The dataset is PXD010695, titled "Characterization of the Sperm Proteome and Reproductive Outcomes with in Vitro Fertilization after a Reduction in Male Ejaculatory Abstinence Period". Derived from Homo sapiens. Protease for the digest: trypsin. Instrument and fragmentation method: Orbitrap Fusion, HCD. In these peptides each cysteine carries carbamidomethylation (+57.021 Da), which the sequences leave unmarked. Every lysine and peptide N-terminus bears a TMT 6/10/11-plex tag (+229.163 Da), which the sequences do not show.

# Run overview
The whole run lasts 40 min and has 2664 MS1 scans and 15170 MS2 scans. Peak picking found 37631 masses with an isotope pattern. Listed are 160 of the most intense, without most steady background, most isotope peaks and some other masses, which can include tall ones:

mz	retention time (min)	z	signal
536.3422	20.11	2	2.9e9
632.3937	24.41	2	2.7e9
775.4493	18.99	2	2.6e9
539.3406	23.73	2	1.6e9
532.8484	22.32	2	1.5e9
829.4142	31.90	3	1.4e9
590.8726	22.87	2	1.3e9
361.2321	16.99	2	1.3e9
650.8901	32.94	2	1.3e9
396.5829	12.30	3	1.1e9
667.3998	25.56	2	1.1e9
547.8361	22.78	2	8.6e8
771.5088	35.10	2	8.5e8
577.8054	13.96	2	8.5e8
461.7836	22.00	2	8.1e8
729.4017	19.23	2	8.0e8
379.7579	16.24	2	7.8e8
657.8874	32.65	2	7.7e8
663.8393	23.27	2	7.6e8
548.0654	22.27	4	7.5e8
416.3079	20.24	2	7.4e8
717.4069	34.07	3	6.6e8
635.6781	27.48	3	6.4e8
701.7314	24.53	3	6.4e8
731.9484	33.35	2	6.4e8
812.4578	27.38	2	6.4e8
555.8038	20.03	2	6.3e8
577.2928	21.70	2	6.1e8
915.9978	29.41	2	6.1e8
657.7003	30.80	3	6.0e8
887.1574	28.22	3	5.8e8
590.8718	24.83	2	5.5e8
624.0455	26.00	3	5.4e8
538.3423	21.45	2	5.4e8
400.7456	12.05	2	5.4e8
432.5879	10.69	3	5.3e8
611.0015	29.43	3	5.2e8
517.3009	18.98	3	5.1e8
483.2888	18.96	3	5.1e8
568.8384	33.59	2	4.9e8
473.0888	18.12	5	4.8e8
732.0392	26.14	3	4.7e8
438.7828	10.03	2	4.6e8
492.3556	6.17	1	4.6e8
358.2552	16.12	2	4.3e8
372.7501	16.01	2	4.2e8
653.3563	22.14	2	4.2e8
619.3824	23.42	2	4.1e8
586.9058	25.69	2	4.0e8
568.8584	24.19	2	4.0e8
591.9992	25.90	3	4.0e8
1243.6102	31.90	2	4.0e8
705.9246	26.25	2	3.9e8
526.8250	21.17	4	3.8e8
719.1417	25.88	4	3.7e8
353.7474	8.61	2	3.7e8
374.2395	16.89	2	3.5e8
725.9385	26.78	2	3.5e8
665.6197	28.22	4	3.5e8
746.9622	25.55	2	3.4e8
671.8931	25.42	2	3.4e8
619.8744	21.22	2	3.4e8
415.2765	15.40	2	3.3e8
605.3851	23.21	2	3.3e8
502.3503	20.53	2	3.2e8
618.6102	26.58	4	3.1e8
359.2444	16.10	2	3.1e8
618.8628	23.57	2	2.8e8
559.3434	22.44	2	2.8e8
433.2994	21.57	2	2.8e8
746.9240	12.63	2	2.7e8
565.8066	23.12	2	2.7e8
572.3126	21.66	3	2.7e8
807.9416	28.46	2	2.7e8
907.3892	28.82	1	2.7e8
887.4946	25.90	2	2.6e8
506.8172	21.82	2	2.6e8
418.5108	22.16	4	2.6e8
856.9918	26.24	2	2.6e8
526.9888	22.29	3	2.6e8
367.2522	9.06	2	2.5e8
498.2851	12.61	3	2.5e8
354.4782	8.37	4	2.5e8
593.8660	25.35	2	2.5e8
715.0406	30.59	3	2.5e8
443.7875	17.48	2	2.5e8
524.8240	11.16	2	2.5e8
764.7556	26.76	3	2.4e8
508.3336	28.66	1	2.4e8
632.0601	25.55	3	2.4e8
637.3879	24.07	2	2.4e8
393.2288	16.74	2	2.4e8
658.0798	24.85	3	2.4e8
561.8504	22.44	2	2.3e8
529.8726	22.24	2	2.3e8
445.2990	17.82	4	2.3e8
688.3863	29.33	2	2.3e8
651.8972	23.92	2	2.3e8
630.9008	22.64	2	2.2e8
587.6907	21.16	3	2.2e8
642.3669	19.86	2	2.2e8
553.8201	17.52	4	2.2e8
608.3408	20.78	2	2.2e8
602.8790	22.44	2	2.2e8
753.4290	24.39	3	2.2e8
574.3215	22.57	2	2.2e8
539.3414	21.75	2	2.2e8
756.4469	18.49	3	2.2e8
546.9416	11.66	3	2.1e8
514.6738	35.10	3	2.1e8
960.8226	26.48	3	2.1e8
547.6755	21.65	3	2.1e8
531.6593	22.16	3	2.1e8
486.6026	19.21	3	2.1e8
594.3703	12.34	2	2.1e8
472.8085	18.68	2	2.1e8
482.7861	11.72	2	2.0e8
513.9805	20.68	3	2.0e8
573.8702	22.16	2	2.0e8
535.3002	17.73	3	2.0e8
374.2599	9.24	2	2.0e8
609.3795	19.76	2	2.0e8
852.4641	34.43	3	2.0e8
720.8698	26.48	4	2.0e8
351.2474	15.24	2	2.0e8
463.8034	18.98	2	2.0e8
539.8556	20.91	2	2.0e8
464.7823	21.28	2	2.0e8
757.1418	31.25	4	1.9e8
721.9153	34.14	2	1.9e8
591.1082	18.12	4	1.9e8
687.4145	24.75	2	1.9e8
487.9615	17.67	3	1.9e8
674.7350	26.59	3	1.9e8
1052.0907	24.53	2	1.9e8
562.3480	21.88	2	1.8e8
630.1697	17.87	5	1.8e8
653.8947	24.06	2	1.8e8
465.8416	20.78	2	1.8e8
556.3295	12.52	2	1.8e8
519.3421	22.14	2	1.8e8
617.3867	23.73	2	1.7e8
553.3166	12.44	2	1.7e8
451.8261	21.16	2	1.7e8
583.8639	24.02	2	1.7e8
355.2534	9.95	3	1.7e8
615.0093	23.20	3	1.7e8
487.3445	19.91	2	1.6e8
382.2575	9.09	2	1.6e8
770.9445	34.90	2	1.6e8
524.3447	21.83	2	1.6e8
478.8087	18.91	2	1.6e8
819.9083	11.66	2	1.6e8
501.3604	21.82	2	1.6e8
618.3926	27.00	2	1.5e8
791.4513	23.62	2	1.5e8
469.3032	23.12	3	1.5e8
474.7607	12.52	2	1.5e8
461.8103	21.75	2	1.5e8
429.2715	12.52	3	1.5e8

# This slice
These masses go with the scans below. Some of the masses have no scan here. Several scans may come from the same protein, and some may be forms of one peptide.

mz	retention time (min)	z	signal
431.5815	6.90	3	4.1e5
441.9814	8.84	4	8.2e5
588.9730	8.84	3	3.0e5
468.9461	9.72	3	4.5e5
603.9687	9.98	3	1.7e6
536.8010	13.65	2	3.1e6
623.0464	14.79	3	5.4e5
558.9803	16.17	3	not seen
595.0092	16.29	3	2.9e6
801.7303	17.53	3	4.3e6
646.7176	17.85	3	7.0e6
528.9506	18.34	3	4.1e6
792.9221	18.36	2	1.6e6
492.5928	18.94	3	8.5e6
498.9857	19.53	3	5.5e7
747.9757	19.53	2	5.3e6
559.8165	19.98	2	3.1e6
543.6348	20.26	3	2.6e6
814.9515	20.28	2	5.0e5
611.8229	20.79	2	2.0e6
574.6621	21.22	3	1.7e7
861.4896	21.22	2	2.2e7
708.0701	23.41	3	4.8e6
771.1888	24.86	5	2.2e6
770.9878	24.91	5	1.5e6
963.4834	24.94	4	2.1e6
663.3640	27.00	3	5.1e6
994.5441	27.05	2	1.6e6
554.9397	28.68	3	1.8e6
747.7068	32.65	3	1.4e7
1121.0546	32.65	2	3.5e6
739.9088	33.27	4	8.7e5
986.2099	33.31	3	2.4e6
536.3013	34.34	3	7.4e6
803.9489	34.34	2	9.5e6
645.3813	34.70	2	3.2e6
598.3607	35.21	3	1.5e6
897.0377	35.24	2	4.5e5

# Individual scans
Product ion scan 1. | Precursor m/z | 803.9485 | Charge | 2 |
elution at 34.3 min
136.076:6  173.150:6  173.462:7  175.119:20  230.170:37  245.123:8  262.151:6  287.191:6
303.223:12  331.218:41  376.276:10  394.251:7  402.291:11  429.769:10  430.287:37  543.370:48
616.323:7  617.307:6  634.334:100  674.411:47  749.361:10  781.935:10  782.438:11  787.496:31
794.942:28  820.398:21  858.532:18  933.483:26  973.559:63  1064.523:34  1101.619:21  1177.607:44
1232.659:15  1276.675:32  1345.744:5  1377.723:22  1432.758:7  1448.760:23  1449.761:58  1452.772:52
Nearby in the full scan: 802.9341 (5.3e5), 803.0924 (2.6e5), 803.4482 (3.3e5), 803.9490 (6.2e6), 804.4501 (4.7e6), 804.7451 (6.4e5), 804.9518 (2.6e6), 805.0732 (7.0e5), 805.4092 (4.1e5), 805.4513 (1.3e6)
Candidate peptides:
1) TVLMLADQMISR (confidence 99%)
Labelled peaks: y5 634.334; b7 973.559; b3 543.370; b4 674.411; y10 1177.607; b1 331.218; tag ion 230.170; b2 430.287; y9 1064.523; y11 1276.675; b5 787.496; parent-H2O^2+ 794.942; y8 933.483; y7 820.398; b8 1101.619; y1 175.119; b6 858.532; b9 1232.659; a1 303.223; a2 402.291; y6 749.361; y2-NH3 245.123; y5-H2O 616.323; y5-NH3 617.307; y2 262.151; b10 1345.744

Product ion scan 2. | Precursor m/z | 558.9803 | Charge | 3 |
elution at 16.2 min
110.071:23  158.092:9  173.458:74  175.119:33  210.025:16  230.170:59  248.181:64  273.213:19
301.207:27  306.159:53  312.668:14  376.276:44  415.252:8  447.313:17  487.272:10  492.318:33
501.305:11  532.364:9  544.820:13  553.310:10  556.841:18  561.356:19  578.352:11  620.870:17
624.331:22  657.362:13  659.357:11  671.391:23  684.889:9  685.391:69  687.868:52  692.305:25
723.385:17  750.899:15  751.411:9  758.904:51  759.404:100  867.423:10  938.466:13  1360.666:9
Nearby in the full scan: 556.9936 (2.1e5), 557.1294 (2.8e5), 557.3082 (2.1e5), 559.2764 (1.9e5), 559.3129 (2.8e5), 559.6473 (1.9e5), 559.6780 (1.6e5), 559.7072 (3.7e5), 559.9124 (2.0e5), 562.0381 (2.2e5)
Candidate peptides:
1) APLKDEQEMR (confidence 99%)
Labelled peaks: b8^2+ 685.391; tag ion 230.170; y2 306.159; y9^2+ 687.868; y1 175.119; b5^2+ 492.318; b1 301.207; y5 692.305; a1 273.213; b6^2+ 556.841; b7^2+ 620.870; parent-NH3^3+ 553.310; y1-NH3 158.092

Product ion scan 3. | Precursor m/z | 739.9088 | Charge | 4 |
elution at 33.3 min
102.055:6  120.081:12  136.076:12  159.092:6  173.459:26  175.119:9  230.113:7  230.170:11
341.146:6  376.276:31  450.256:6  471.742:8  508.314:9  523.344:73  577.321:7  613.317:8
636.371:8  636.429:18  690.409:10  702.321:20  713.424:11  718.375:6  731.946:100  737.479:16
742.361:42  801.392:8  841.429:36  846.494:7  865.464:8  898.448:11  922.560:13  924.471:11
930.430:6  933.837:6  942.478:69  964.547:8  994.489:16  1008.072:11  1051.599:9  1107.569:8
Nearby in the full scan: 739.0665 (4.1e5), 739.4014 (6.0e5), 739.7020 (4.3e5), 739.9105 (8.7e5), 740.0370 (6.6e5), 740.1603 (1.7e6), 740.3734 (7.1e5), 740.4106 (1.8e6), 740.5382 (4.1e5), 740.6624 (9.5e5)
Candidate peptides:
1) GYYEVTPPTLVQTQVEGGATLFK (confidence 99%)
Labelled peaks: y2 523.344; b6 942.478; b4 742.361; b5 841.429; y1 376.276; y3 636.429; y4 737.479; y7 922.560; imm. Y 136.076; imm. F 120.081; tag ion 230.170; b6-H2O 924.471; y17^2+ 1008.072; y8 1051.599; internal PPTLV 508.314; internal PPTLVQ 636.371; b3 613.317; internal QT 230.113; b2 450.256; imm. E 102.055

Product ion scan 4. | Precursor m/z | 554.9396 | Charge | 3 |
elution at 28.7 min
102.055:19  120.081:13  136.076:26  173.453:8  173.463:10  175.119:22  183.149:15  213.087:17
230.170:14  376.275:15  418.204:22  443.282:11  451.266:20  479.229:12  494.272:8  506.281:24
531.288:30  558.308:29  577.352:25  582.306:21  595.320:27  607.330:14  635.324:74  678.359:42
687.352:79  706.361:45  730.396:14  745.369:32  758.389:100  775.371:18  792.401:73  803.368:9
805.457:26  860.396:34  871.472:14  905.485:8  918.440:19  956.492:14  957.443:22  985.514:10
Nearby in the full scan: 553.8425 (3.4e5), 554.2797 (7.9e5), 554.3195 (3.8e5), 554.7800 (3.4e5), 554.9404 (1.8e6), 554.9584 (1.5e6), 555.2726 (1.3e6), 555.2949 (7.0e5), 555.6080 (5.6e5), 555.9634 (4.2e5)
Candidate peptides:
1) FEEAPDYMYLR (confidence 99%)
Labelled peaks: b3 635.324; b4 706.361; y6 860.396; y5 745.369; imm. Y 136.076; b2 506.281; y1 175.119; y7 957.443; y4 582.306; y3 451.266; b6 918.440; imm. E 102.055; tag ion 230.170; a3 607.330; imm. F 120.081; y7^2+ 479.229
Further peaks fit a co-eluting peptide: NVDEAINFINER (3+, m/z 554.96): y3 418.204; b2 443.282; y4 531.288; b3 558.308; y5 678.359; b4 687.352; b5 758.389; y6 792.401; b6 871.472; y7 905.485; b7 985.514

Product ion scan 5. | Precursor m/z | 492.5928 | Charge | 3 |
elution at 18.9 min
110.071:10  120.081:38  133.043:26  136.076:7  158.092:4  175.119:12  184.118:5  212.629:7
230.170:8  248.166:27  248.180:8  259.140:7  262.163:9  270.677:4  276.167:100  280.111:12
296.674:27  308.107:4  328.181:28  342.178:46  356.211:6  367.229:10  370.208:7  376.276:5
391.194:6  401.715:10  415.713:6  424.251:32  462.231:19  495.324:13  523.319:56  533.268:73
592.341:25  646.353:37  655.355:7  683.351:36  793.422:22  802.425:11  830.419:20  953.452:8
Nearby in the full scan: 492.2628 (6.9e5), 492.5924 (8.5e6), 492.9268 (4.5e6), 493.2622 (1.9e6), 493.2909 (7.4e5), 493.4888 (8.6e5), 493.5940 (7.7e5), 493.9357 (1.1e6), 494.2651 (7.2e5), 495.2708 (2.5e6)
Candidate peptides:
1) HGVCFLAADTR (confidence 99%)
Labelled peaks: y2 276.167; y5 533.268; b3 523.319; b4^2+ 342.178; imm. F 120.081; y6 646.353; b4 683.351; b2 424.251; imm. C(cam) 133.043; y7 793.422; b5 830.419; y4 462.231; a3 495.324; y1 175.119; internal CF-CO 280.111; a5 802.425; b1 367.229; imm. H 110.071; b3^2+ 262.163; y8 953.452; tag ion 230.170; y2-NH3 259.140; a4 655.355; b2^2+ 212.629; b5^2+ 415.713; y3 391.194; b1^2+ 184.118; y1-NH3 158.092; internal CF 308.107

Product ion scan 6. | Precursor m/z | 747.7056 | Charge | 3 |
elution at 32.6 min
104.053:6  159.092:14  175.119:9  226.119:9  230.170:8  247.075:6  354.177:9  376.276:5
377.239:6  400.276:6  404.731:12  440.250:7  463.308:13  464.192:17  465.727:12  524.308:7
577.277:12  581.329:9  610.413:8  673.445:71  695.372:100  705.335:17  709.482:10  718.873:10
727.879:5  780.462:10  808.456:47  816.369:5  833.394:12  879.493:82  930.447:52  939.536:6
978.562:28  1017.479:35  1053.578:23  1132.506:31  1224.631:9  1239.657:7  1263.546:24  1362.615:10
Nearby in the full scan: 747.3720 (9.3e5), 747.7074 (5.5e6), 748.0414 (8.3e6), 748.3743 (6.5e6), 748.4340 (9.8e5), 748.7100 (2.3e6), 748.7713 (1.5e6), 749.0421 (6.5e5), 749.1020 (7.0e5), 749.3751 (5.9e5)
Candidate peptides:
1) FFGNLAVMDSPQQICER (confidence 99%)
Labelled peaks: b4 695.372; b6 879.493; y7 930.447; b5 808.456; y8 1017.479; y9 1132.506; b7 978.562; y10 1263.546; y3 464.192; y5 705.335; y7^2+ 465.727; y4 577.277; y6 833.394; a5 780.462; y11 1362.615; y1 175.119; b3 581.329; internal PQQ 354.177; internal PQ 226.119; b9 1224.631; tag ion 230.170; b2 524.308; b1 377.239; imm. M 104.053; internal MD 247.075; y6-NH3 816.369

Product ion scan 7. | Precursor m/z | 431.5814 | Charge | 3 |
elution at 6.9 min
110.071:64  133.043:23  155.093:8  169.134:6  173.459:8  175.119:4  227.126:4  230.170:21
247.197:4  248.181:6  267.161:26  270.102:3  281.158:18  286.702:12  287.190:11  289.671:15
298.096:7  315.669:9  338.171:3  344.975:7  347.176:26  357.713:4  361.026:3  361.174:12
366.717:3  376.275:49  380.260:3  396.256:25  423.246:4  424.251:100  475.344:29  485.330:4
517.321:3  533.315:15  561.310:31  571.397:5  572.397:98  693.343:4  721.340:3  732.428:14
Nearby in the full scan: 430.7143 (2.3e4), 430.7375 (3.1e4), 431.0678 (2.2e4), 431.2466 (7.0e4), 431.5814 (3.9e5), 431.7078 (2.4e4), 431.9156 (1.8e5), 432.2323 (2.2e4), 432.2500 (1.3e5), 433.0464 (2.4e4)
Candidate peptides:
1) GHHCPVK (confidence 99%)
Labelled peaks: b2 424.251; y3 572.397; imm. H 110.071; y1 376.275; b3 561.310; y2 475.344; a2 396.256; imm. C(cam) 133.043; tag ion 230.170; b3^2+ 281.158; a3 533.315; y4 732.428; b4^2+ 361.174; y3^2+ 286.702; b1 287.190; internal HC 298.096; a4 693.343; b4 721.340; y4^2+ 366.717; internal HC-CO 270.102

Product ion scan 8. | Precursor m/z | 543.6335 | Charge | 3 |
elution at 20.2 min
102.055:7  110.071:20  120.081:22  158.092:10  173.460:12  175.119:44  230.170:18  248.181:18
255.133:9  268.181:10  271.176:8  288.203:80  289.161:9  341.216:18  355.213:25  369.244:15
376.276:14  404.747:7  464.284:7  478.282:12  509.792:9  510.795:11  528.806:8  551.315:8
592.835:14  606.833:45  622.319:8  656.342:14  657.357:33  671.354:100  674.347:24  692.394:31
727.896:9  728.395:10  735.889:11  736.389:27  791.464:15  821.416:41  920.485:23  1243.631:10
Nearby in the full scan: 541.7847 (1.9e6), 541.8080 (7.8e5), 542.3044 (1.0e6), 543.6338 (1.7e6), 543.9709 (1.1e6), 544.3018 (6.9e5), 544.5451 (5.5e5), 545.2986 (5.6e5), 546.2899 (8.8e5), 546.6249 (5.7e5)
Candidate peptides:
1) RPPEVFEQEIR (confidence 90%)
Labelled peaks: b9^2+ 671.354; y2 288.203; b8^2+ 606.833; y1 175.119; y6 821.416; b4-NH3 692.394; b4^2+ 355.213; y5 674.347; y7 920.485; imm. F 120.081; tag ion 230.170; b5-NH3 791.464; y5-H2O 656.342; b6^2+ 478.282; b10^2+ isotope 728.395; y10 1243.631; y1-NH3 158.092; b10^2+ 727.896; y10^2+ 622.319; y2-NH3 271.176; imm. E 102.055; b5^2+ 404.747

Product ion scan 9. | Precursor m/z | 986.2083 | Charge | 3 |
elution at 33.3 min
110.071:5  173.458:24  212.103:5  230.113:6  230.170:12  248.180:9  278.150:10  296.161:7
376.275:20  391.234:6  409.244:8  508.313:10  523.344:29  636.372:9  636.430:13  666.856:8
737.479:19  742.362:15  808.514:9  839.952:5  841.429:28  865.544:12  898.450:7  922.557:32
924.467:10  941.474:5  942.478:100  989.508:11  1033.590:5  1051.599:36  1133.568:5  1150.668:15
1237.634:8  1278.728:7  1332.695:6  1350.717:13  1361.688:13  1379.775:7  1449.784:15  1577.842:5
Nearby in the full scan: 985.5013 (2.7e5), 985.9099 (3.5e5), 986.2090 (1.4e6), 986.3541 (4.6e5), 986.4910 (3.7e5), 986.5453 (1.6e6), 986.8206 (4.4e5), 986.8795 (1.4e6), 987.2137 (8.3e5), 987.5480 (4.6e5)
The same neutral mass as scan 3, in a different charge state and at about the same time. Shared peaks include scan 3's b5, b6, y1, y2, y3, y4, y7 and y8.
Candidate peptides:
1) GYYEVTPPTLVQTQVEGGATLFK (confidence 99%)
Labelled peaks: b6 942.478; y8 1051.599; y7 922.557; y2 523.344; b5 841.429; y1 376.275; y4 737.479; b4 742.362; y9 1150.668; b11 1449.784; b10 1350.717; y3 636.430; tag ion 230.170; internal TPP-H2O 278.150; b6-H2O 924.467; internal PPTLV 508.313; internal PPTLVQ 636.372; y5 808.514; b9 1237.634; internal PPTL 409.244; y10 1278.728; y11 1379.775; internal TPP 296.161; b10-H2O 1332.695; internal QT 230.113; y8-H2O 1033.590; b12 1577.842; internal QT-H2O 212.103

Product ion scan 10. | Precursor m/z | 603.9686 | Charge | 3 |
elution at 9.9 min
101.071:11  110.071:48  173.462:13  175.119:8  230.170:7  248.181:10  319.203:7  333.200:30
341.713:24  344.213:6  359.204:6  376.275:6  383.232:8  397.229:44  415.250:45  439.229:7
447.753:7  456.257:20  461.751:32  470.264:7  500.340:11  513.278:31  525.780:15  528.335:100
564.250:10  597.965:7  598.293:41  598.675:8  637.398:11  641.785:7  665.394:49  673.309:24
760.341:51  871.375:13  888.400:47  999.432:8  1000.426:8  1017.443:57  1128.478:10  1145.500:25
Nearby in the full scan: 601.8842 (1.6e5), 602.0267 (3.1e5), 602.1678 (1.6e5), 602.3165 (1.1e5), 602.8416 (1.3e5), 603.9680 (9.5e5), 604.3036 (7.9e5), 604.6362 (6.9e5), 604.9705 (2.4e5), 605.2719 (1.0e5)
Candidate peptides:
1) NAIHQEQSCGPPSR (confidence 99%)
Labelled peaks: b3 528.335; y9 1017.443; y7 760.341; b4 665.394; imm. H 110.071; y8 888.400; b2 415.250; b5^2+ 397.229; parent-NH3^3+ 598.293; b6^2+ 461.751; y5 513.278; b4^2+ 333.200; y10 1145.500; y6 673.309; y4 456.257; b7^2+ 525.780; y8-NH3 871.375; imm. Q 101.071; a3 500.340; a4 637.398; y10-NH3 1128.478; y10-H2O^2+ 564.250; y1 175.119; y9-H2O 999.432; y11^2+ 641.785; y4-NH3 439.229; tag ion 230.170; parent-H2O^3+ 597.965; y3 359.204; b1 344.213

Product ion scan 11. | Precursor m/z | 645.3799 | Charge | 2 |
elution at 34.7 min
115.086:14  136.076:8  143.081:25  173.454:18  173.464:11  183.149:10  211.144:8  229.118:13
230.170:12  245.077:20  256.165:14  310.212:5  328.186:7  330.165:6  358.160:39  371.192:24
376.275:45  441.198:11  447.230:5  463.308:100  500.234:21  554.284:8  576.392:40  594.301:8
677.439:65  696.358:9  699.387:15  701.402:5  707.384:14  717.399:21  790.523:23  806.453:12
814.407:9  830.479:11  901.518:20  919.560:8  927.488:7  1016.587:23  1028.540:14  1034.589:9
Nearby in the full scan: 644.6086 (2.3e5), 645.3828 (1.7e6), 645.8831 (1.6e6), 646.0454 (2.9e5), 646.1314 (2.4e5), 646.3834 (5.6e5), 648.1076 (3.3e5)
Candidate peptides: not identified

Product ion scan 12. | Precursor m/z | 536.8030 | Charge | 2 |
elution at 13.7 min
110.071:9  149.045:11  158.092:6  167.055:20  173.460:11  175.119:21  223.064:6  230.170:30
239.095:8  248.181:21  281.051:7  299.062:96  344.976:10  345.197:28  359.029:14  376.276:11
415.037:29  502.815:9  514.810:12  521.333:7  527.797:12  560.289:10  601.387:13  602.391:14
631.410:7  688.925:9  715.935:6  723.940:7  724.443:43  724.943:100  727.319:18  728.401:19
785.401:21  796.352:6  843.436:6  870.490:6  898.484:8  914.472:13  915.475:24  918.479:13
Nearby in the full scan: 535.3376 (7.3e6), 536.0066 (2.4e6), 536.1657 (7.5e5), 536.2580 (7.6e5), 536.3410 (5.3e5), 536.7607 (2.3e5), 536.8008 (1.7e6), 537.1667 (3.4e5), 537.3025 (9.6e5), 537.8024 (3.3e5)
Candidate peptides:
1) DGTGPAGLR (confidence 99%)
Labelled peaks: tag ion 230.170; b1 345.197; b7 785.401; y1 175.119; y8 728.401; parent-H2O^2+ 527.797; b4 560.289; b8 898.484; y1-NH3 158.092; a8 870.490

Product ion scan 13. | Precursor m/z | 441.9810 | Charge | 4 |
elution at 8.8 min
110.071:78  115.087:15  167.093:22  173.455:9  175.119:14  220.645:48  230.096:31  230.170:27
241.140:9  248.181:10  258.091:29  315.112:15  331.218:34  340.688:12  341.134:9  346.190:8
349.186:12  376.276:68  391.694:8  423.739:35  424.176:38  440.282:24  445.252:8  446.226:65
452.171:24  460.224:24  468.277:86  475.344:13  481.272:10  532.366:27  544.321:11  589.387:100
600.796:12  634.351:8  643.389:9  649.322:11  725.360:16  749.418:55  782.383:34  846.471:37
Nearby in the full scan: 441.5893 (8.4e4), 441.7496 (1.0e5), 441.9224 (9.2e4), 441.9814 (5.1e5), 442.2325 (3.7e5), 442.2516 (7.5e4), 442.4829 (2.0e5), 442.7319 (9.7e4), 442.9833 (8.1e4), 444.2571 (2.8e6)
Candidate peptides:
1) THPCGHPCGGVK (confidence 99%)
Labelled peaks: y4 589.387; b2 468.277; imm. H 110.071; y1 376.276; y5 749.418; y6 846.471; y6^2+ 423.739; b1 331.218; b5 782.383; internal PC-CO 230.096; internal PC 258.091; y3 532.366; tag ion 230.170; b6^2+ 460.224; a2 440.282; internal HPCG 452.171; b4 725.360; internal PCG 315.112; y2 475.344; y9^2+ 600.796; y10^2+ 649.322; b5^2+ 391.694

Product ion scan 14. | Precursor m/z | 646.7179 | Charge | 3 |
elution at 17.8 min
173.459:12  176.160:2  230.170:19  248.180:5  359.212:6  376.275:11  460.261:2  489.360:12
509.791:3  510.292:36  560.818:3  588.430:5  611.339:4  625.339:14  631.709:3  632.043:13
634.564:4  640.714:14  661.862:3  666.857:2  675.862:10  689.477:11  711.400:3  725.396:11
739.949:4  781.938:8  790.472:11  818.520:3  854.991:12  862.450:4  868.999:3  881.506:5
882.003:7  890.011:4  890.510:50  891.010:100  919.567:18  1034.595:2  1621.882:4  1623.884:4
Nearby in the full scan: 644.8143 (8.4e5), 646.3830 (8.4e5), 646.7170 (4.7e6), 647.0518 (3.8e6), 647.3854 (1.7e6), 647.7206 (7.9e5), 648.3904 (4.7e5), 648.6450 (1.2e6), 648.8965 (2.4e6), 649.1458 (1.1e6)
Candidate peptides:
1) ETSKDTETVLK (confidence 99%)
Labelled peaks: b5^2+ 510.292; tag ion 230.170; y6 919.567; b7^2+ 625.339; parent-H2O^3+ 640.714; y2 489.360; b9^2+ 725.396; y1 376.275; y4 689.477; y10^2+ 790.472; b8^2+ 675.862; b10^2+ 781.938; b1 359.212; y3 588.430; y9^2+ 739.949; y5 818.520; b6^2+ 560.818; y7 1034.595; b2 460.261; b8-H2O^2+ 666.857

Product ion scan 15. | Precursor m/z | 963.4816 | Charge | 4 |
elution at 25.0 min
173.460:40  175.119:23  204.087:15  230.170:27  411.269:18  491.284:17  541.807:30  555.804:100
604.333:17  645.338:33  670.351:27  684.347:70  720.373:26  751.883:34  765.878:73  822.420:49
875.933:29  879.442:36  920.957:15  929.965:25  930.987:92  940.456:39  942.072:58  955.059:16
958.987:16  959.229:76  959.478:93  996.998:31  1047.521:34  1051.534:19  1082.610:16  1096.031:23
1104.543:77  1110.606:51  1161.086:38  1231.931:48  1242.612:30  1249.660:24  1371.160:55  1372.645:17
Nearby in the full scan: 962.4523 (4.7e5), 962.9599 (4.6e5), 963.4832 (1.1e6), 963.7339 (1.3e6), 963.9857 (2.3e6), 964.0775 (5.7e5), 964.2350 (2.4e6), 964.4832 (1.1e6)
Candidate peptides:
1) KAYCEPCYINTLEQCNVCSKPIMER (confidence 99%)
Labelled peaks: b5^2+ 555.804; parent-NH3^4+ isotope 959.478; y16^2+ 1104.543; parent-NH3^4+ 959.229; b8^2+ 765.878; b7^2+ 684.347; y20^2+ 1371.160; b5 1110.606; b9^2+ 822.420; y13^2+ 940.456; y17^2+ 1161.086; b10^2+ 879.442; y15^2+ 1047.521; y5 645.338; y14^2+ 996.998; y18^2+ 1242.612; y12^2+ 875.933; tag ion 230.170; b11^2+ 929.965; y8 1249.660; y1 175.119; y16-NH3^2+ 1096.031; b3^2+ 411.269; b4^2+ 491.284; b6^2+ 604.333; b18-H2O^2+ 1372.645; a5 1082.610; parent-H2O^4+ 958.987; b11-H2O^2+ 920.957

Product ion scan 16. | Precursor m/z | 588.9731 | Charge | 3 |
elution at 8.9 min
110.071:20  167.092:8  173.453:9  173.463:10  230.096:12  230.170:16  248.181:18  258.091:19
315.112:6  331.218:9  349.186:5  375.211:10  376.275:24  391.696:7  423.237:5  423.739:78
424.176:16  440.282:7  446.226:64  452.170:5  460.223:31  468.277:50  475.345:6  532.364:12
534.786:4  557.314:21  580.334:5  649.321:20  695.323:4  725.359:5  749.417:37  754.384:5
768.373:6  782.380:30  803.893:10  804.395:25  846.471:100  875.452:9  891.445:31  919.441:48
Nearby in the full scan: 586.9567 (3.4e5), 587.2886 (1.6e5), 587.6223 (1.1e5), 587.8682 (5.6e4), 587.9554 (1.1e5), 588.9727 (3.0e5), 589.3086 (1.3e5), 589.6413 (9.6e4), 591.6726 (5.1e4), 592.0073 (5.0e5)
The same neutral mass as scan 13, in a different charge state and at about the same time. The peaks in common include that scan's b6^2+, y1, y2, y3, y5, y6, y6^2+ and y10^2+.
Candidate peptides:
1) THPCGHPCGGVK (confidence 99%)
Labelled peaks: y6 846.471; y6^2+ 423.739; b2 468.277; b6 919.441; y5 749.417; a6 891.445; b6^2+ 460.223; b5 782.380; y1 376.275; imm. H 110.071; y10^2+ 649.321; internal PC 258.091; tag ion 230.170; y3 532.364; internal PC-CO 230.096; y5^2+ 375.211; b1 331.218; a2 440.282; b5^2+ 391.696; internal PCG 315.112; y2 475.345; b4 725.359; a5 754.384; internal HPCG 452.170; b11^2+ 695.323

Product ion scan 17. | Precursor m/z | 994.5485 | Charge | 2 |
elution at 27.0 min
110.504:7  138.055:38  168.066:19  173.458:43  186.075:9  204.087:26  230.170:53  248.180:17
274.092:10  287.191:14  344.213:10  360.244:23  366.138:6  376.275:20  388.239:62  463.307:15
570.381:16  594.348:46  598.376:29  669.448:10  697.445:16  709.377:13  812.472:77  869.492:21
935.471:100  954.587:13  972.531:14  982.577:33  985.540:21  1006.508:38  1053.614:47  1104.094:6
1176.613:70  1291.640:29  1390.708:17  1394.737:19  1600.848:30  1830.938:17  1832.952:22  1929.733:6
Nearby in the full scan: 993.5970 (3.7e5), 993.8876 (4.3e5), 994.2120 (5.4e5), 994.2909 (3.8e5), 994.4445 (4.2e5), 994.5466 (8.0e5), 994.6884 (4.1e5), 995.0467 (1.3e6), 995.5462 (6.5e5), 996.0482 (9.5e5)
Candidate peptides:
1) GTPIVDGLAPEDMSK (confidence 99%)
Labelled peaks: y6 935.471; b6 812.472; y9 1176.613; b2 388.239; tag ion 230.170; b9 1053.614; y3 594.348; y7 1006.508; b8 982.577; y13 1600.848; b4 598.376; y10 1291.640; a2 360.244; b7 869.492; parent-H2O^2+ 985.540; y1 376.275; b12 1394.737; y11 1390.708; b5 697.445; a4 570.381; y2 463.307; b1 287.191; y4 709.377; a8 954.587; a5 669.448

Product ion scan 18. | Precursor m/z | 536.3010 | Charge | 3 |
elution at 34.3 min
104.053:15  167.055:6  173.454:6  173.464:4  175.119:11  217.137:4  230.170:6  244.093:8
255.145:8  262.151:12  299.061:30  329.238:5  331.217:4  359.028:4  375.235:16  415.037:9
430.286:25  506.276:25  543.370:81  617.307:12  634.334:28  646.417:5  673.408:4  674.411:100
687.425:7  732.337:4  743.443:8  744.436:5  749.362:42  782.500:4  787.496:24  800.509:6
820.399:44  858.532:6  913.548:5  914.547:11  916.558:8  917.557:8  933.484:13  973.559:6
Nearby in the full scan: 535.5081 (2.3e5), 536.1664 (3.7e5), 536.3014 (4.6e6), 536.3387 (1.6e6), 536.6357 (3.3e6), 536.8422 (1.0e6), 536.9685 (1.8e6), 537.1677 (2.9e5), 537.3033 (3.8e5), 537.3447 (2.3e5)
The same neutral mass as scan 1, in a different charge state and at about the same time. Shared peaks include scan 1's b6, b7, y1, y2, y5, y6, y7 and y8.
Candidate peptides:
1) TVLMLADQMISR (confidence 99%)
Labelled peaks: b4 674.411; b3 543.370; y7 820.399; y6 749.362; y5 634.334; y4 506.276; b2 430.286; b5 787.496; y3 375.235; imm. M 104.053; y8 933.484; y2 262.151; y5-NH3 617.307; y1 175.119; internal DQ 244.093; tag ion 230.170; b7 973.559; b6 858.532; a4 646.417; b1 331.217; y6-NH3 732.337

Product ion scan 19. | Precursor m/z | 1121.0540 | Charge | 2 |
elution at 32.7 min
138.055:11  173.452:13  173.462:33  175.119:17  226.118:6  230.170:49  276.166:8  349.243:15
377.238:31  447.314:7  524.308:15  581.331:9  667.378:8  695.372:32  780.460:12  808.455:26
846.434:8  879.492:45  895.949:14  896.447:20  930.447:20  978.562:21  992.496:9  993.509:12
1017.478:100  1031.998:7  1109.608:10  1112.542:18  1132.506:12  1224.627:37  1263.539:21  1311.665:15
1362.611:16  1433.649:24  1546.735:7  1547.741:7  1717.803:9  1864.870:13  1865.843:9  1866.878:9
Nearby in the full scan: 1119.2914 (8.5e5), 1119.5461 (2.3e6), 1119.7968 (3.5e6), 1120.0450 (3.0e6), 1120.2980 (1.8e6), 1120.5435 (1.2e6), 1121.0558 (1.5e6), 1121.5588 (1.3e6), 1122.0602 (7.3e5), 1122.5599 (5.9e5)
Same neutral mass as scan 6, in a different charge state and at about the same time. The peaks in common include scan 6's b7, b9, y1, y7, y8, y9, y10 and y11.
Candidate peptides:
1) FFGNLAVMDSPQQICER (confidence 99%)
Labelled peaks: y8 1017.478; tag ion 230.170; b6 879.492; b9 1224.627; b4 695.372; b1 377.238; b5 808.455; y12 1433.649; b7 978.562; y10 1263.539; y7 930.447; parent-NH3^2+ 1112.542; y1 175.119; y11 1362.611; b2 524.308; b10 1311.665; a1 349.243; y16 1864.870; a5 780.460; y9 1132.506; b8 1109.608; b3 581.331; y15 1717.803; a4 667.378; y13 isotope 1547.741; y13 1546.735; internal PQ 226.118

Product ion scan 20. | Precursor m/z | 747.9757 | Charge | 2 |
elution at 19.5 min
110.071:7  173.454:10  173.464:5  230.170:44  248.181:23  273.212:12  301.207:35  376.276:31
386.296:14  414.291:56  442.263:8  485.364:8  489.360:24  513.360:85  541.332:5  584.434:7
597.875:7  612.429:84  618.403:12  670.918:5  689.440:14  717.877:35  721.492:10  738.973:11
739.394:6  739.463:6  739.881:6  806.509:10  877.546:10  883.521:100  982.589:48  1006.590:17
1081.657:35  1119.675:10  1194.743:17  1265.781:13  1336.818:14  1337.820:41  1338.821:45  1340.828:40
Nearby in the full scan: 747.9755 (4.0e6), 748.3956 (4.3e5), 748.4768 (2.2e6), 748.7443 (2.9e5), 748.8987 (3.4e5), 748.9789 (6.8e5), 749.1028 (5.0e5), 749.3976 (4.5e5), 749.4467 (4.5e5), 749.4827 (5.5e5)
Candidate peptides:
1) AIVVHGAELK (confidence 99%)
Labelled peaks: y6 883.521; b3 513.360; b4 612.429; b2 414.291; y7 982.589; tag ion 230.170; b1 301.207; y8 1081.657; y1 376.276; y2 489.360; b8 1006.590; y9 1194.743; y4 689.440; a2 386.296; y3 618.403; a1 273.212; parent-H2O^2+ 738.973; b9 1119.675; b7 877.546; b6 806.509; a3 485.364; y6^2+ 442.263; a4 584.434; y9^2+ 597.875; imm. H 110.071; parent-NH3^2+ 739.463; y8^2+ 541.332

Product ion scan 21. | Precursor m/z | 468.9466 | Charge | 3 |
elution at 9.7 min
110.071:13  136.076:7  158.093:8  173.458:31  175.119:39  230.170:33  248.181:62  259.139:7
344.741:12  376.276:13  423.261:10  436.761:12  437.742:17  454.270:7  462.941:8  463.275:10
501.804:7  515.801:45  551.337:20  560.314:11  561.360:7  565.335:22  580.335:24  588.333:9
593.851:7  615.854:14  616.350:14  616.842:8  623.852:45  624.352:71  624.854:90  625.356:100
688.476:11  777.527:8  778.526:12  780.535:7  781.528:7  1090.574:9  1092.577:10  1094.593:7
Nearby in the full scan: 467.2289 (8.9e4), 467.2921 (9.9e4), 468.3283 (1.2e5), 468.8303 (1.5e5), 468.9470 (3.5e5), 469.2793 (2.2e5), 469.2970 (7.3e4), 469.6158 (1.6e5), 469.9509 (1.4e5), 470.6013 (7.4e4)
Candidate peptides:
1) KEEQGVTR (confidence 99%)
Labelled peaks: b5^2+ 515.801; y1 175.119; tag ion 230.170; b6^2+ 565.335; b7^2+ isotope 616.350; b7^2+ 615.854; y5 560.314; a2 688.476; parent-NH3^3+ 463.275; b3^2+ 423.261; y1-NH3 158.093; parent-H2O^3+ 462.941; y2-NH3 259.139

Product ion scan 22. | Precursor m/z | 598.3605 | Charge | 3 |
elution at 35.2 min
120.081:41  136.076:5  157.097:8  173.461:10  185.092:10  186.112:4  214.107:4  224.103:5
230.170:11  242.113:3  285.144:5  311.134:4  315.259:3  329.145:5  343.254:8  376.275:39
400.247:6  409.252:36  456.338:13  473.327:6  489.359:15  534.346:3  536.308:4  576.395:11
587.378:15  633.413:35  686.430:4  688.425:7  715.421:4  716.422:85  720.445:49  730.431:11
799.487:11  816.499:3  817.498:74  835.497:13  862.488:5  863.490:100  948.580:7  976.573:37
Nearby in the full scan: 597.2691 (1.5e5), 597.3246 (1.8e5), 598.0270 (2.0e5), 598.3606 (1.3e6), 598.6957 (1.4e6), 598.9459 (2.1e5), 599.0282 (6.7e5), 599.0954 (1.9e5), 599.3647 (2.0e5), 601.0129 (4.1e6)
Candidate peptides:
1) LIMEFLPSGSLK (confidence 99%)
Labelled peaks: b5 863.490; b4 716.422; y6 817.498; y5 720.445; imm. F 120.081; y1 376.275; b6 976.573; y6^2+ 409.252; y4 633.413; y2 489.359; b3 587.378; b2 456.338; a5 835.497; tag ion 230.170; y6-H2O 799.487; y3 576.395; internal PS 185.092; internal PS-CO 157.097; b1 343.254; a4 688.425; a6 948.580; y6-H2O^2+ 400.247; internal PSGS 329.145; internal PSG-H2O 224.103; internal PSG 242.113; a1 315.259

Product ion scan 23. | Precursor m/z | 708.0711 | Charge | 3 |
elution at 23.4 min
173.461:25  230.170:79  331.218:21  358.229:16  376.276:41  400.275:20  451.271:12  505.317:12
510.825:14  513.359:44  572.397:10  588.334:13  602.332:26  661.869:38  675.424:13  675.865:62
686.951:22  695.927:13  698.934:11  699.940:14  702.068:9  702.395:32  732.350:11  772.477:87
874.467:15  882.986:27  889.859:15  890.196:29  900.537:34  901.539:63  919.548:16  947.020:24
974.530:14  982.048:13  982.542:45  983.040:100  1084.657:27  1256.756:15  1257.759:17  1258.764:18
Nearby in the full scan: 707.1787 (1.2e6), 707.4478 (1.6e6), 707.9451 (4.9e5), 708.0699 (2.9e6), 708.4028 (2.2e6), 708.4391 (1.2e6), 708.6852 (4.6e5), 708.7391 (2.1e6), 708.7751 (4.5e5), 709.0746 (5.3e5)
Candidate peptides:
1) QNMENKFPGLEK (confidence 99%)
Labelled peaks: y5 772.477; tag ion 230.170; y6-H2O 901.539; b7^2+ 675.865; y1 376.276; parent-NH3^3+ 702.395; y11^2+ 882.986; b6^2+ 602.332; b1 358.229; y6 919.548; y8^2+ 695.927; y4 675.424; y6-H2O^2+ 451.271; y2 505.317; b4 732.350; parent-H2O^3+ 702.068

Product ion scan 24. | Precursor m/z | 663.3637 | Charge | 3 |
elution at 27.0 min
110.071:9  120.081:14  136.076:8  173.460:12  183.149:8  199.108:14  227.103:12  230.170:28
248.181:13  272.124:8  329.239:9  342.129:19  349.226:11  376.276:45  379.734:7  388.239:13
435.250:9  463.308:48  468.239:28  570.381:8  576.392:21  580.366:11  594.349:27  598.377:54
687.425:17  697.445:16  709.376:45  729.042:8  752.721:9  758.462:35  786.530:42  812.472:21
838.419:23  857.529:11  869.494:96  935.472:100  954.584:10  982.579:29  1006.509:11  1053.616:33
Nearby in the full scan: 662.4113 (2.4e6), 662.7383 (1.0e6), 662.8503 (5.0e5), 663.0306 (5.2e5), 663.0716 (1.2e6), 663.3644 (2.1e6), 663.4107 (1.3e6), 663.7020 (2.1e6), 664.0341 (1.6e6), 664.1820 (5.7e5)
The same neutral mass as scan 17, at another charge and at about the same time. Recurring here: that scan's b8, b9, y1, y2, y3, y4, y6 and y7.
Candidate peptides:
1) GTPIVDGLAPEDMSK (confidence 99%)
Labelled peaks: y6 935.472; b7 869.494; b4 598.377; y2 463.308; y4 709.376; y1 376.276; b9 1053.616; b8 982.579; tag ion 230.170; y6^2+ 468.239; y3 594.349; y5 838.419; b6 812.472; internal PED 342.129; b5 697.445; internal TP 199.108; b2 388.239; internal PE 227.103; y7 1006.509; b4-H2O 580.366; a8 954.584; a4 570.381; internal VDG 272.124
Further peaks fit a co-eluting peptide: TLTAAAVSGAQPILSK (3+, m/z 662.74): y3 576.392; b5 687.425; b6 758.462; y5 786.530; b7 857.529

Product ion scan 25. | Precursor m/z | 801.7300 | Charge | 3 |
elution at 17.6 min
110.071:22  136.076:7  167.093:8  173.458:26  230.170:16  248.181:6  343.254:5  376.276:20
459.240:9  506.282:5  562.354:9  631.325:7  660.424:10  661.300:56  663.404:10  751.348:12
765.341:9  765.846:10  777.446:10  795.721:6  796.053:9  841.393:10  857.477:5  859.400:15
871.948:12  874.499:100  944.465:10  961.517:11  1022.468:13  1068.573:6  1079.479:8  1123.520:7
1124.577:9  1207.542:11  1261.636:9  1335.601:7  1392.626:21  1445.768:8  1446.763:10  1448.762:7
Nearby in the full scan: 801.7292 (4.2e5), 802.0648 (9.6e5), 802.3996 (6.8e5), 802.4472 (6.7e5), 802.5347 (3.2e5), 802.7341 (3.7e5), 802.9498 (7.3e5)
Candidate peptides:
1) NDSDPTYGQQGHPNTWK (confidence 99%)
Labelled peaks: y5 874.499; b4 661.300; imm. H 110.071; b11 1392.626; y1 376.276; tag ion 230.170; b6 859.400; b7 1022.468; y13^2+ 871.948; b9 1207.542; y3 663.404; b12^2+ isotope 765.846; y4 777.446; b6-H2O 841.393; y2 562.354; b2 459.240; parent-NH3^3+ 796.053; b12^2+ 765.341; b8 1079.479; imm. Y 136.076; b10 1335.601; y7 1068.573; parent-H2O^3+ 795.721; y5-NH3 857.477; y6^2+ 506.282

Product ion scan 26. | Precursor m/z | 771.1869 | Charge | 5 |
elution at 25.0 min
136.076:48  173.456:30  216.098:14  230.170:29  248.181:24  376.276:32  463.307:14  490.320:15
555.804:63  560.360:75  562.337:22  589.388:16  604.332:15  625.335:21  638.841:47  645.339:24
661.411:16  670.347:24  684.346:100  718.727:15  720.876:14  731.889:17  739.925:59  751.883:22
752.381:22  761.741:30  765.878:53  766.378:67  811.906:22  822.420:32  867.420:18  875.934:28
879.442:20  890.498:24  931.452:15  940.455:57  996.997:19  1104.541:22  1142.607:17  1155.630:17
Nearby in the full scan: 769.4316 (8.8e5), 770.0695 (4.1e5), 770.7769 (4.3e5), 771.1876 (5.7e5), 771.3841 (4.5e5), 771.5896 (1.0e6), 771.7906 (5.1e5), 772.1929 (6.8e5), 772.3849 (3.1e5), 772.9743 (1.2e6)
Candidate peptides:
1) KAYCEPCYINTLEQCNVCSKPIMER picked at isotope +1 (confidence 99%)
Labelled peaks: b7^2+ 684.346; b8^2+ isotope 766.378; b5^2+ 555.804; y13^2+ 940.455; b8^2+ 765.878; imm. Y 136.076; b9^2+ 822.420; tag ion 230.170; y12^2+ 875.934; y5 645.339; y16^2+ 1104.541; y11^2+ 811.906; y8^2+ 625.335; b10^2+ 879.442; y14^2+ 996.997; y12-NH3^2+ 867.420; y10^2+ 731.889; y13-H2O^2+ 931.452; b6^2+ 604.332; internal NT 216.098

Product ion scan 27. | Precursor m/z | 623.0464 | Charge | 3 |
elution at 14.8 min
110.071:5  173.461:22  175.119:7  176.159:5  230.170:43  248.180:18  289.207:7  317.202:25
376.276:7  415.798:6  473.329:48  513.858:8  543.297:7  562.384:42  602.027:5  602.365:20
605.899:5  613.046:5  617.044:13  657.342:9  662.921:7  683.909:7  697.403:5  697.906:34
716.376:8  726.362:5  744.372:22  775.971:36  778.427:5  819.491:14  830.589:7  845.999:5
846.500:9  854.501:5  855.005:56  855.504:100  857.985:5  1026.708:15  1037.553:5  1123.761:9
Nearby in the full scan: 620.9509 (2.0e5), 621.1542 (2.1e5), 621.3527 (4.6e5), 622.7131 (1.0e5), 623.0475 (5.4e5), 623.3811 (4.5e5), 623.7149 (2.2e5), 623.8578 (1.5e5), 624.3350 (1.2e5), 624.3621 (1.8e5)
Candidate peptides:
1) SPENSPPVKPK (confidence 99%)
Labelled peaks: y2 473.329; tag ion 230.170; y6^2+ 562.384; y10^2+ 775.971; b9^2+ 697.906; b1 317.202; b5 744.372; y5 1026.708; parent-H2O^3+ 617.044; b4 657.342; y6 1123.761; a5 716.376; y5^2+ 513.858; a1 289.207; y3 830.589; b3 543.297; y8^2+ 662.921; y1 376.276; y3^2+ 415.798; y7^2+ 605.899; b5-H2O 726.362; b8 1037.553

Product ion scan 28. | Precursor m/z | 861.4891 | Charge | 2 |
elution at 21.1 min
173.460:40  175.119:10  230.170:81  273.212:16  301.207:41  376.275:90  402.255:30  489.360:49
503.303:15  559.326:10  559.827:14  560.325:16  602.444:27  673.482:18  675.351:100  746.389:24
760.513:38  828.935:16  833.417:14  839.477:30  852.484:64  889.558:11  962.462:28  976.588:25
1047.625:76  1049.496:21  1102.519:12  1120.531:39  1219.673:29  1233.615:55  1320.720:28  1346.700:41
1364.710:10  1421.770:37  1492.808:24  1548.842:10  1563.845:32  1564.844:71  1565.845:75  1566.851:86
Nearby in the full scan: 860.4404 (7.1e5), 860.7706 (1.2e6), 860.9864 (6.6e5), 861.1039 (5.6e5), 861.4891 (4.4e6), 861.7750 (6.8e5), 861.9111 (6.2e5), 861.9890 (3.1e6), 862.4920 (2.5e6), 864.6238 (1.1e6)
Candidate peptides:
1) ATTGDASESALLK (confidence 99%)
Labelled peaks: b5 675.351; y1 376.275; tag ion 230.170; y8 1047.625; parent-H2O^2+ 852.484; b11 1233.615; y2 489.360; b12 1346.700; b1 301.207; b10 1120.531; y5 760.513; y12 1421.770; b2 402.255; y10 1219.673; b8 962.462; y11 1320.720; y3 602.444; y7 976.588; b6 746.389; b9 1049.496; y4 673.482; a1 273.212; b4 560.325; b3 503.303; b7 833.417; b10-H2O 1102.519; y6 889.558

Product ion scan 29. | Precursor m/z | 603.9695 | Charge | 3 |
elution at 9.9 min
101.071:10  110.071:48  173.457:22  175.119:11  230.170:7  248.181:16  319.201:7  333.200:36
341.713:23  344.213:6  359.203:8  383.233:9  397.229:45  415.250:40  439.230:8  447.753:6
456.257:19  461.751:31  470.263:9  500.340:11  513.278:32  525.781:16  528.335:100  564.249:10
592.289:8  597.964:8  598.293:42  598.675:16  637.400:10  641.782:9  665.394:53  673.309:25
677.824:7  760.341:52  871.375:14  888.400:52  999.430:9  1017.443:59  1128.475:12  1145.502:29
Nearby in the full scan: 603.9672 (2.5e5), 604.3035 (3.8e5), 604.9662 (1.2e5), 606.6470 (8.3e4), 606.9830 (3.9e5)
The same precursor as scan 10 and at about the same time. Shared peaks include scan 10's y4, y5, y6, y7, y8, y9, y10 and y11^2+.
Candidate peptides:
1) NAIHQEQSCGPPSR (confidence 99%)
Labelled peaks: b3 528.335; y9 1017.443; b4 665.394; y8 888.400; y7 760.341; imm. H 110.071; b5^2+ 397.229; parent-NH3^3+ 598.293; b2 415.250; b4^2+ 333.200; y5 513.278; b6^2+ 461.751; y10 1145.502; y6 673.309; y4 456.257; b7^2+ 525.781; y8-NH3 871.375; y10-NH3 1128.475; y1 175.119; a3 500.340; y10-H2O^2+ 564.249; imm. Q 101.071; a4 637.400; y9-H2O 999.430; y11^2+ 641.782; parent-H2O^3+ 597.964; y4-NH3 439.230; y3 359.203; b10^2+ 677.824; tag ion 230.170; b1 344.213

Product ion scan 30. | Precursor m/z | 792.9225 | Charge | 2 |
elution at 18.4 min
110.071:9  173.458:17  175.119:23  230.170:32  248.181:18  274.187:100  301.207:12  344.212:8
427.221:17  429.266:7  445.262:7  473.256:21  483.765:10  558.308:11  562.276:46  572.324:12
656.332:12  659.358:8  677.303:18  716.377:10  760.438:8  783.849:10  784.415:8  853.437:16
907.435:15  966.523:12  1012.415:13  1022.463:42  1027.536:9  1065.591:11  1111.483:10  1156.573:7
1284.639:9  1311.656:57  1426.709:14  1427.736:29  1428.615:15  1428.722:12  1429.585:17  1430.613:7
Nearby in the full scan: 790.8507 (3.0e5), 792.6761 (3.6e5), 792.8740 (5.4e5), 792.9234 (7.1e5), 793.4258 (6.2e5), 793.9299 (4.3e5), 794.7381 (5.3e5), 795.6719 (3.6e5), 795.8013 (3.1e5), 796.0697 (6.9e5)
Candidate peptides:
1) AQETGHLVMDVR (confidence 99%)
Labelled peaks: y2 274.187; b10 1311.656; tag ion 230.170; y1 175.119; b6^2+ 427.221; b6 853.437; b1 301.207; b7 966.523; b10^2+ 656.332; b8 1065.591; b3 558.308; b7^2+ 483.765; b5 716.377; y11 1284.639; imm. H 110.071; y9 1027.536; b4 659.358; parent-NH3^2+ 784.415; b2 429.266; y10 1156.573

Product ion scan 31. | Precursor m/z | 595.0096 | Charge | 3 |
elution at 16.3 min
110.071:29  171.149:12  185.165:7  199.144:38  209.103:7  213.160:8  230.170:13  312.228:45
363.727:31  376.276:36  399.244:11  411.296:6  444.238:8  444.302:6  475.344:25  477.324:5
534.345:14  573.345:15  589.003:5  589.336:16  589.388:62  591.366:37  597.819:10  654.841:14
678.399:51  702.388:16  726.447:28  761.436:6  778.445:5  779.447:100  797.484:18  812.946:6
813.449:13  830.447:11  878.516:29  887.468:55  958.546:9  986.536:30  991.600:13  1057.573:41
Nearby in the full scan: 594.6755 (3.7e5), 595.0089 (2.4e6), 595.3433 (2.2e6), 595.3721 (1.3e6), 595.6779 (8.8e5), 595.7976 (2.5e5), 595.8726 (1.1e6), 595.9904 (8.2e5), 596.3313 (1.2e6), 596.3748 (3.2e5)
Candidate peptides:
1) TLEEQGVAHNVK (confidence 99%)
Labelled peaks: y3 589.388; b6 887.468; b8 1057.573; y1 376.276; y4^2+ 363.727; b7 986.536; imm. H 110.071; y4 726.447; y2 475.344; y5 797.484; b4 702.388; parent-NH3^3+ 589.336; b3 573.345; b10^2+ 654.841; tag ion 230.170; b5 830.447; y5^2+ 399.244; b9^2+ 597.819; a7 958.546; internal AH 209.103; b2 444.302; parent-H2O^3+ 589.003

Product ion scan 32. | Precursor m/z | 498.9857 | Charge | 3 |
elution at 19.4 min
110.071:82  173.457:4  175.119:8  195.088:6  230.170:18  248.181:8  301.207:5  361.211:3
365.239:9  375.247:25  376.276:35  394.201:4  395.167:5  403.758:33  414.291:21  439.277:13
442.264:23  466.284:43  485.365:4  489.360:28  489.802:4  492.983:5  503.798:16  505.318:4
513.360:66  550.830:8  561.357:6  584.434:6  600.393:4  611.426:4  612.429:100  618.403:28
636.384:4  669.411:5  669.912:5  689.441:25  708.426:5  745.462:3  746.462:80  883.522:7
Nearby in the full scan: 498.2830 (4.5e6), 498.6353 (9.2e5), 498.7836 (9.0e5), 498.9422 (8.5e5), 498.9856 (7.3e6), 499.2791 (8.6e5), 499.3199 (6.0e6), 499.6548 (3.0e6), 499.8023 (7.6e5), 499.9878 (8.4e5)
The same neutral mass as scan 20, in a different charge state and at about the same time. Recurring here: scan 20's b3, b4, y1, y2, y3, y4, y6 and y6^2+.
Candidate peptides:
1) AIVVHGAELK (confidence 99%)
Labelled peaks: b4 612.429; imm. H 110.071; y5 746.462; b3 513.360; y1 376.276; b6^2+ 403.758; y2 489.360; y3 618.403; b5^2+ 375.247; y4 689.441; y6^2+ 442.264; b2 414.291; tag ion 230.170; b8^2+ 503.798; b7^2+ 439.277; y6 883.522; internal HG 195.088; a4 584.434; b1 301.207; internal HGAE 395.167; parent-H2O^3+ 492.983; y3-H2O 600.393; a3 485.365

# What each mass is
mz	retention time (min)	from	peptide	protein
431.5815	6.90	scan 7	GHHCPVK	SPATA31E1
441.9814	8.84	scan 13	THPCGHPCGGVK	MYCBP2
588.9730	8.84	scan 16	THPCGHPCGGVK	MYCBP2
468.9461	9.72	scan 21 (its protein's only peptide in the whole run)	KEEQGVTR	CCDC168 (rests on one peptide)
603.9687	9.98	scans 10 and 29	NAIHQEQSCGPPSR	SPATA31E1
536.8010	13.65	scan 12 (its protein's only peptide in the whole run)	DGTGPAGLR	PHAF1 (rests on one peptide)
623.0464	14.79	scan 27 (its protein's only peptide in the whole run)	SPENSPPVKPK	SHROOM3 (rests on one peptide)
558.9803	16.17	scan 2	APLKDEQEMR	MYCBP2
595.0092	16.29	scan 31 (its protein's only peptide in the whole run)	TLEEQGVAHNVK	NUB1 (rests on one peptide)
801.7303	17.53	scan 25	NDSDPTYGQQGHPNTWK	LPP
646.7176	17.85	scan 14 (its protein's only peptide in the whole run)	ETSKDTETVLK	ARFGAP3 (rests on one peptide)
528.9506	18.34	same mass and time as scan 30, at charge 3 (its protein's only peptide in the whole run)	AQETGHLVMDVR	LMO7 (rests on one peptide)
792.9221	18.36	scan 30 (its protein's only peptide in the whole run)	AQETGHLVMDVR	LMO7 (rests on one peptide)
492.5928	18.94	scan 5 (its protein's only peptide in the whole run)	HGVCFLAADTR	UBA7 (rests on one peptide)
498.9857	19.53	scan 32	AIVVHGAELK	ATP1A4
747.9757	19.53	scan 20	AIVVHGAELK	ATP1A4
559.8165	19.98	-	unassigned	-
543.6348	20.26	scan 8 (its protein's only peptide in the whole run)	RPPEVFEQEIR	UBE2O (rests on one peptide)
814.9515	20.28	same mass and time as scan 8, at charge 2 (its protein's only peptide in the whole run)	RPPEVFEQEIR	UBE2O (rests on one peptide)
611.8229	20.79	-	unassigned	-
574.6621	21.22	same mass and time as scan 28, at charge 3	ATTGDASESALLK	ATP1A4
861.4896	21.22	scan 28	ATTGDASESALLK	ATP1A4
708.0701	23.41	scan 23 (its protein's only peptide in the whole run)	QNMENKFPGLEK	INPP1 (rests on one peptide)
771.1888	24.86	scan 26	KAYCEPCYINTLEQCNVCSKPIMER picked at isotope +1	LPP
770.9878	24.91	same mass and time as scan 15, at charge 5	KAYCEPCYINTLEQCNVCSKPIMER	LPP
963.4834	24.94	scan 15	KAYCEPCYINTLEQCNVCSKPIMER	LPP
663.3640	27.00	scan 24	GTPIVDGLAPEDMSK	GAS8
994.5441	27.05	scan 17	GTPIVDGLAPEDMSK	GAS8
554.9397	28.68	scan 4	FEEAPDYMYLR	CSNK1A1
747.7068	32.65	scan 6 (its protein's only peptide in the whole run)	FFGNLAVMDSPQQICER	PSMD5 (rests on one peptide)
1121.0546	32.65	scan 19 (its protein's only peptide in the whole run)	FFGNLAVMDSPQQICER	PSMD5 (rests on one peptide)
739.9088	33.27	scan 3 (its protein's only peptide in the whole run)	GYYEVTPPTLVQTQVEGGATLFK	NARS1 (rests on one peptide)
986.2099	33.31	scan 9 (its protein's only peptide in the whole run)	GYYEVTPPTLVQTQVEGGATLFK	NARS1 (rests on one peptide)
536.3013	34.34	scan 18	TVLMLADQMISR	CSNK1A1 (or a close relative)
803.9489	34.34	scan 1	TVLMLADQMISR	CSNK1A1 (or a close relative)
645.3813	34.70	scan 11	unassigned	-
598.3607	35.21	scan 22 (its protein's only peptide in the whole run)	LIMEFLPSGSLK	JAK1 (rests on one peptide)
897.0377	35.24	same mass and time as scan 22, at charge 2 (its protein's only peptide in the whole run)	LIMEFLPSGSLK	JAK1 (rests on one peptide)

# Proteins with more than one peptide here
- Scans 1, 4 and 18: 2 peptides of Casein kinase I isoform alpha (CSNK1A1, P48729). These scans cover residues 112-123 and 268-278 of its 337 residues. 1 of the peptides could also come from a close relative.
- Scans 2, 13 and 16: 2 peptides of E3 ubiquitin-protein ligase MYCBP2 (MYCBP2, O75592). These scans cover residues 2974-2983 and 4390-4401 of its 4678 residues.
- Scans 7, 10 and 29: 2 peptides of Spermatogenesis-associated protein 31E1 (SPATA31E1, Q6ZUB1). These scans cover residues 633-646 and 1385-1391 of its 1445 residues.
- Scans 15, 25 and 26: 2 peptides of Lipoma-preferred partner (LPP, Q93052). These scans cover residues 311-327 and 462-486 of its 612 residues.
- Scans 20, 28 and 32: 2 peptides of Sodium/potassium-transporting ATPase subunit alpha-4 (ATP1A4, Q13733). These scans cover residues 454-466 and 668-677 of its 1029 residues.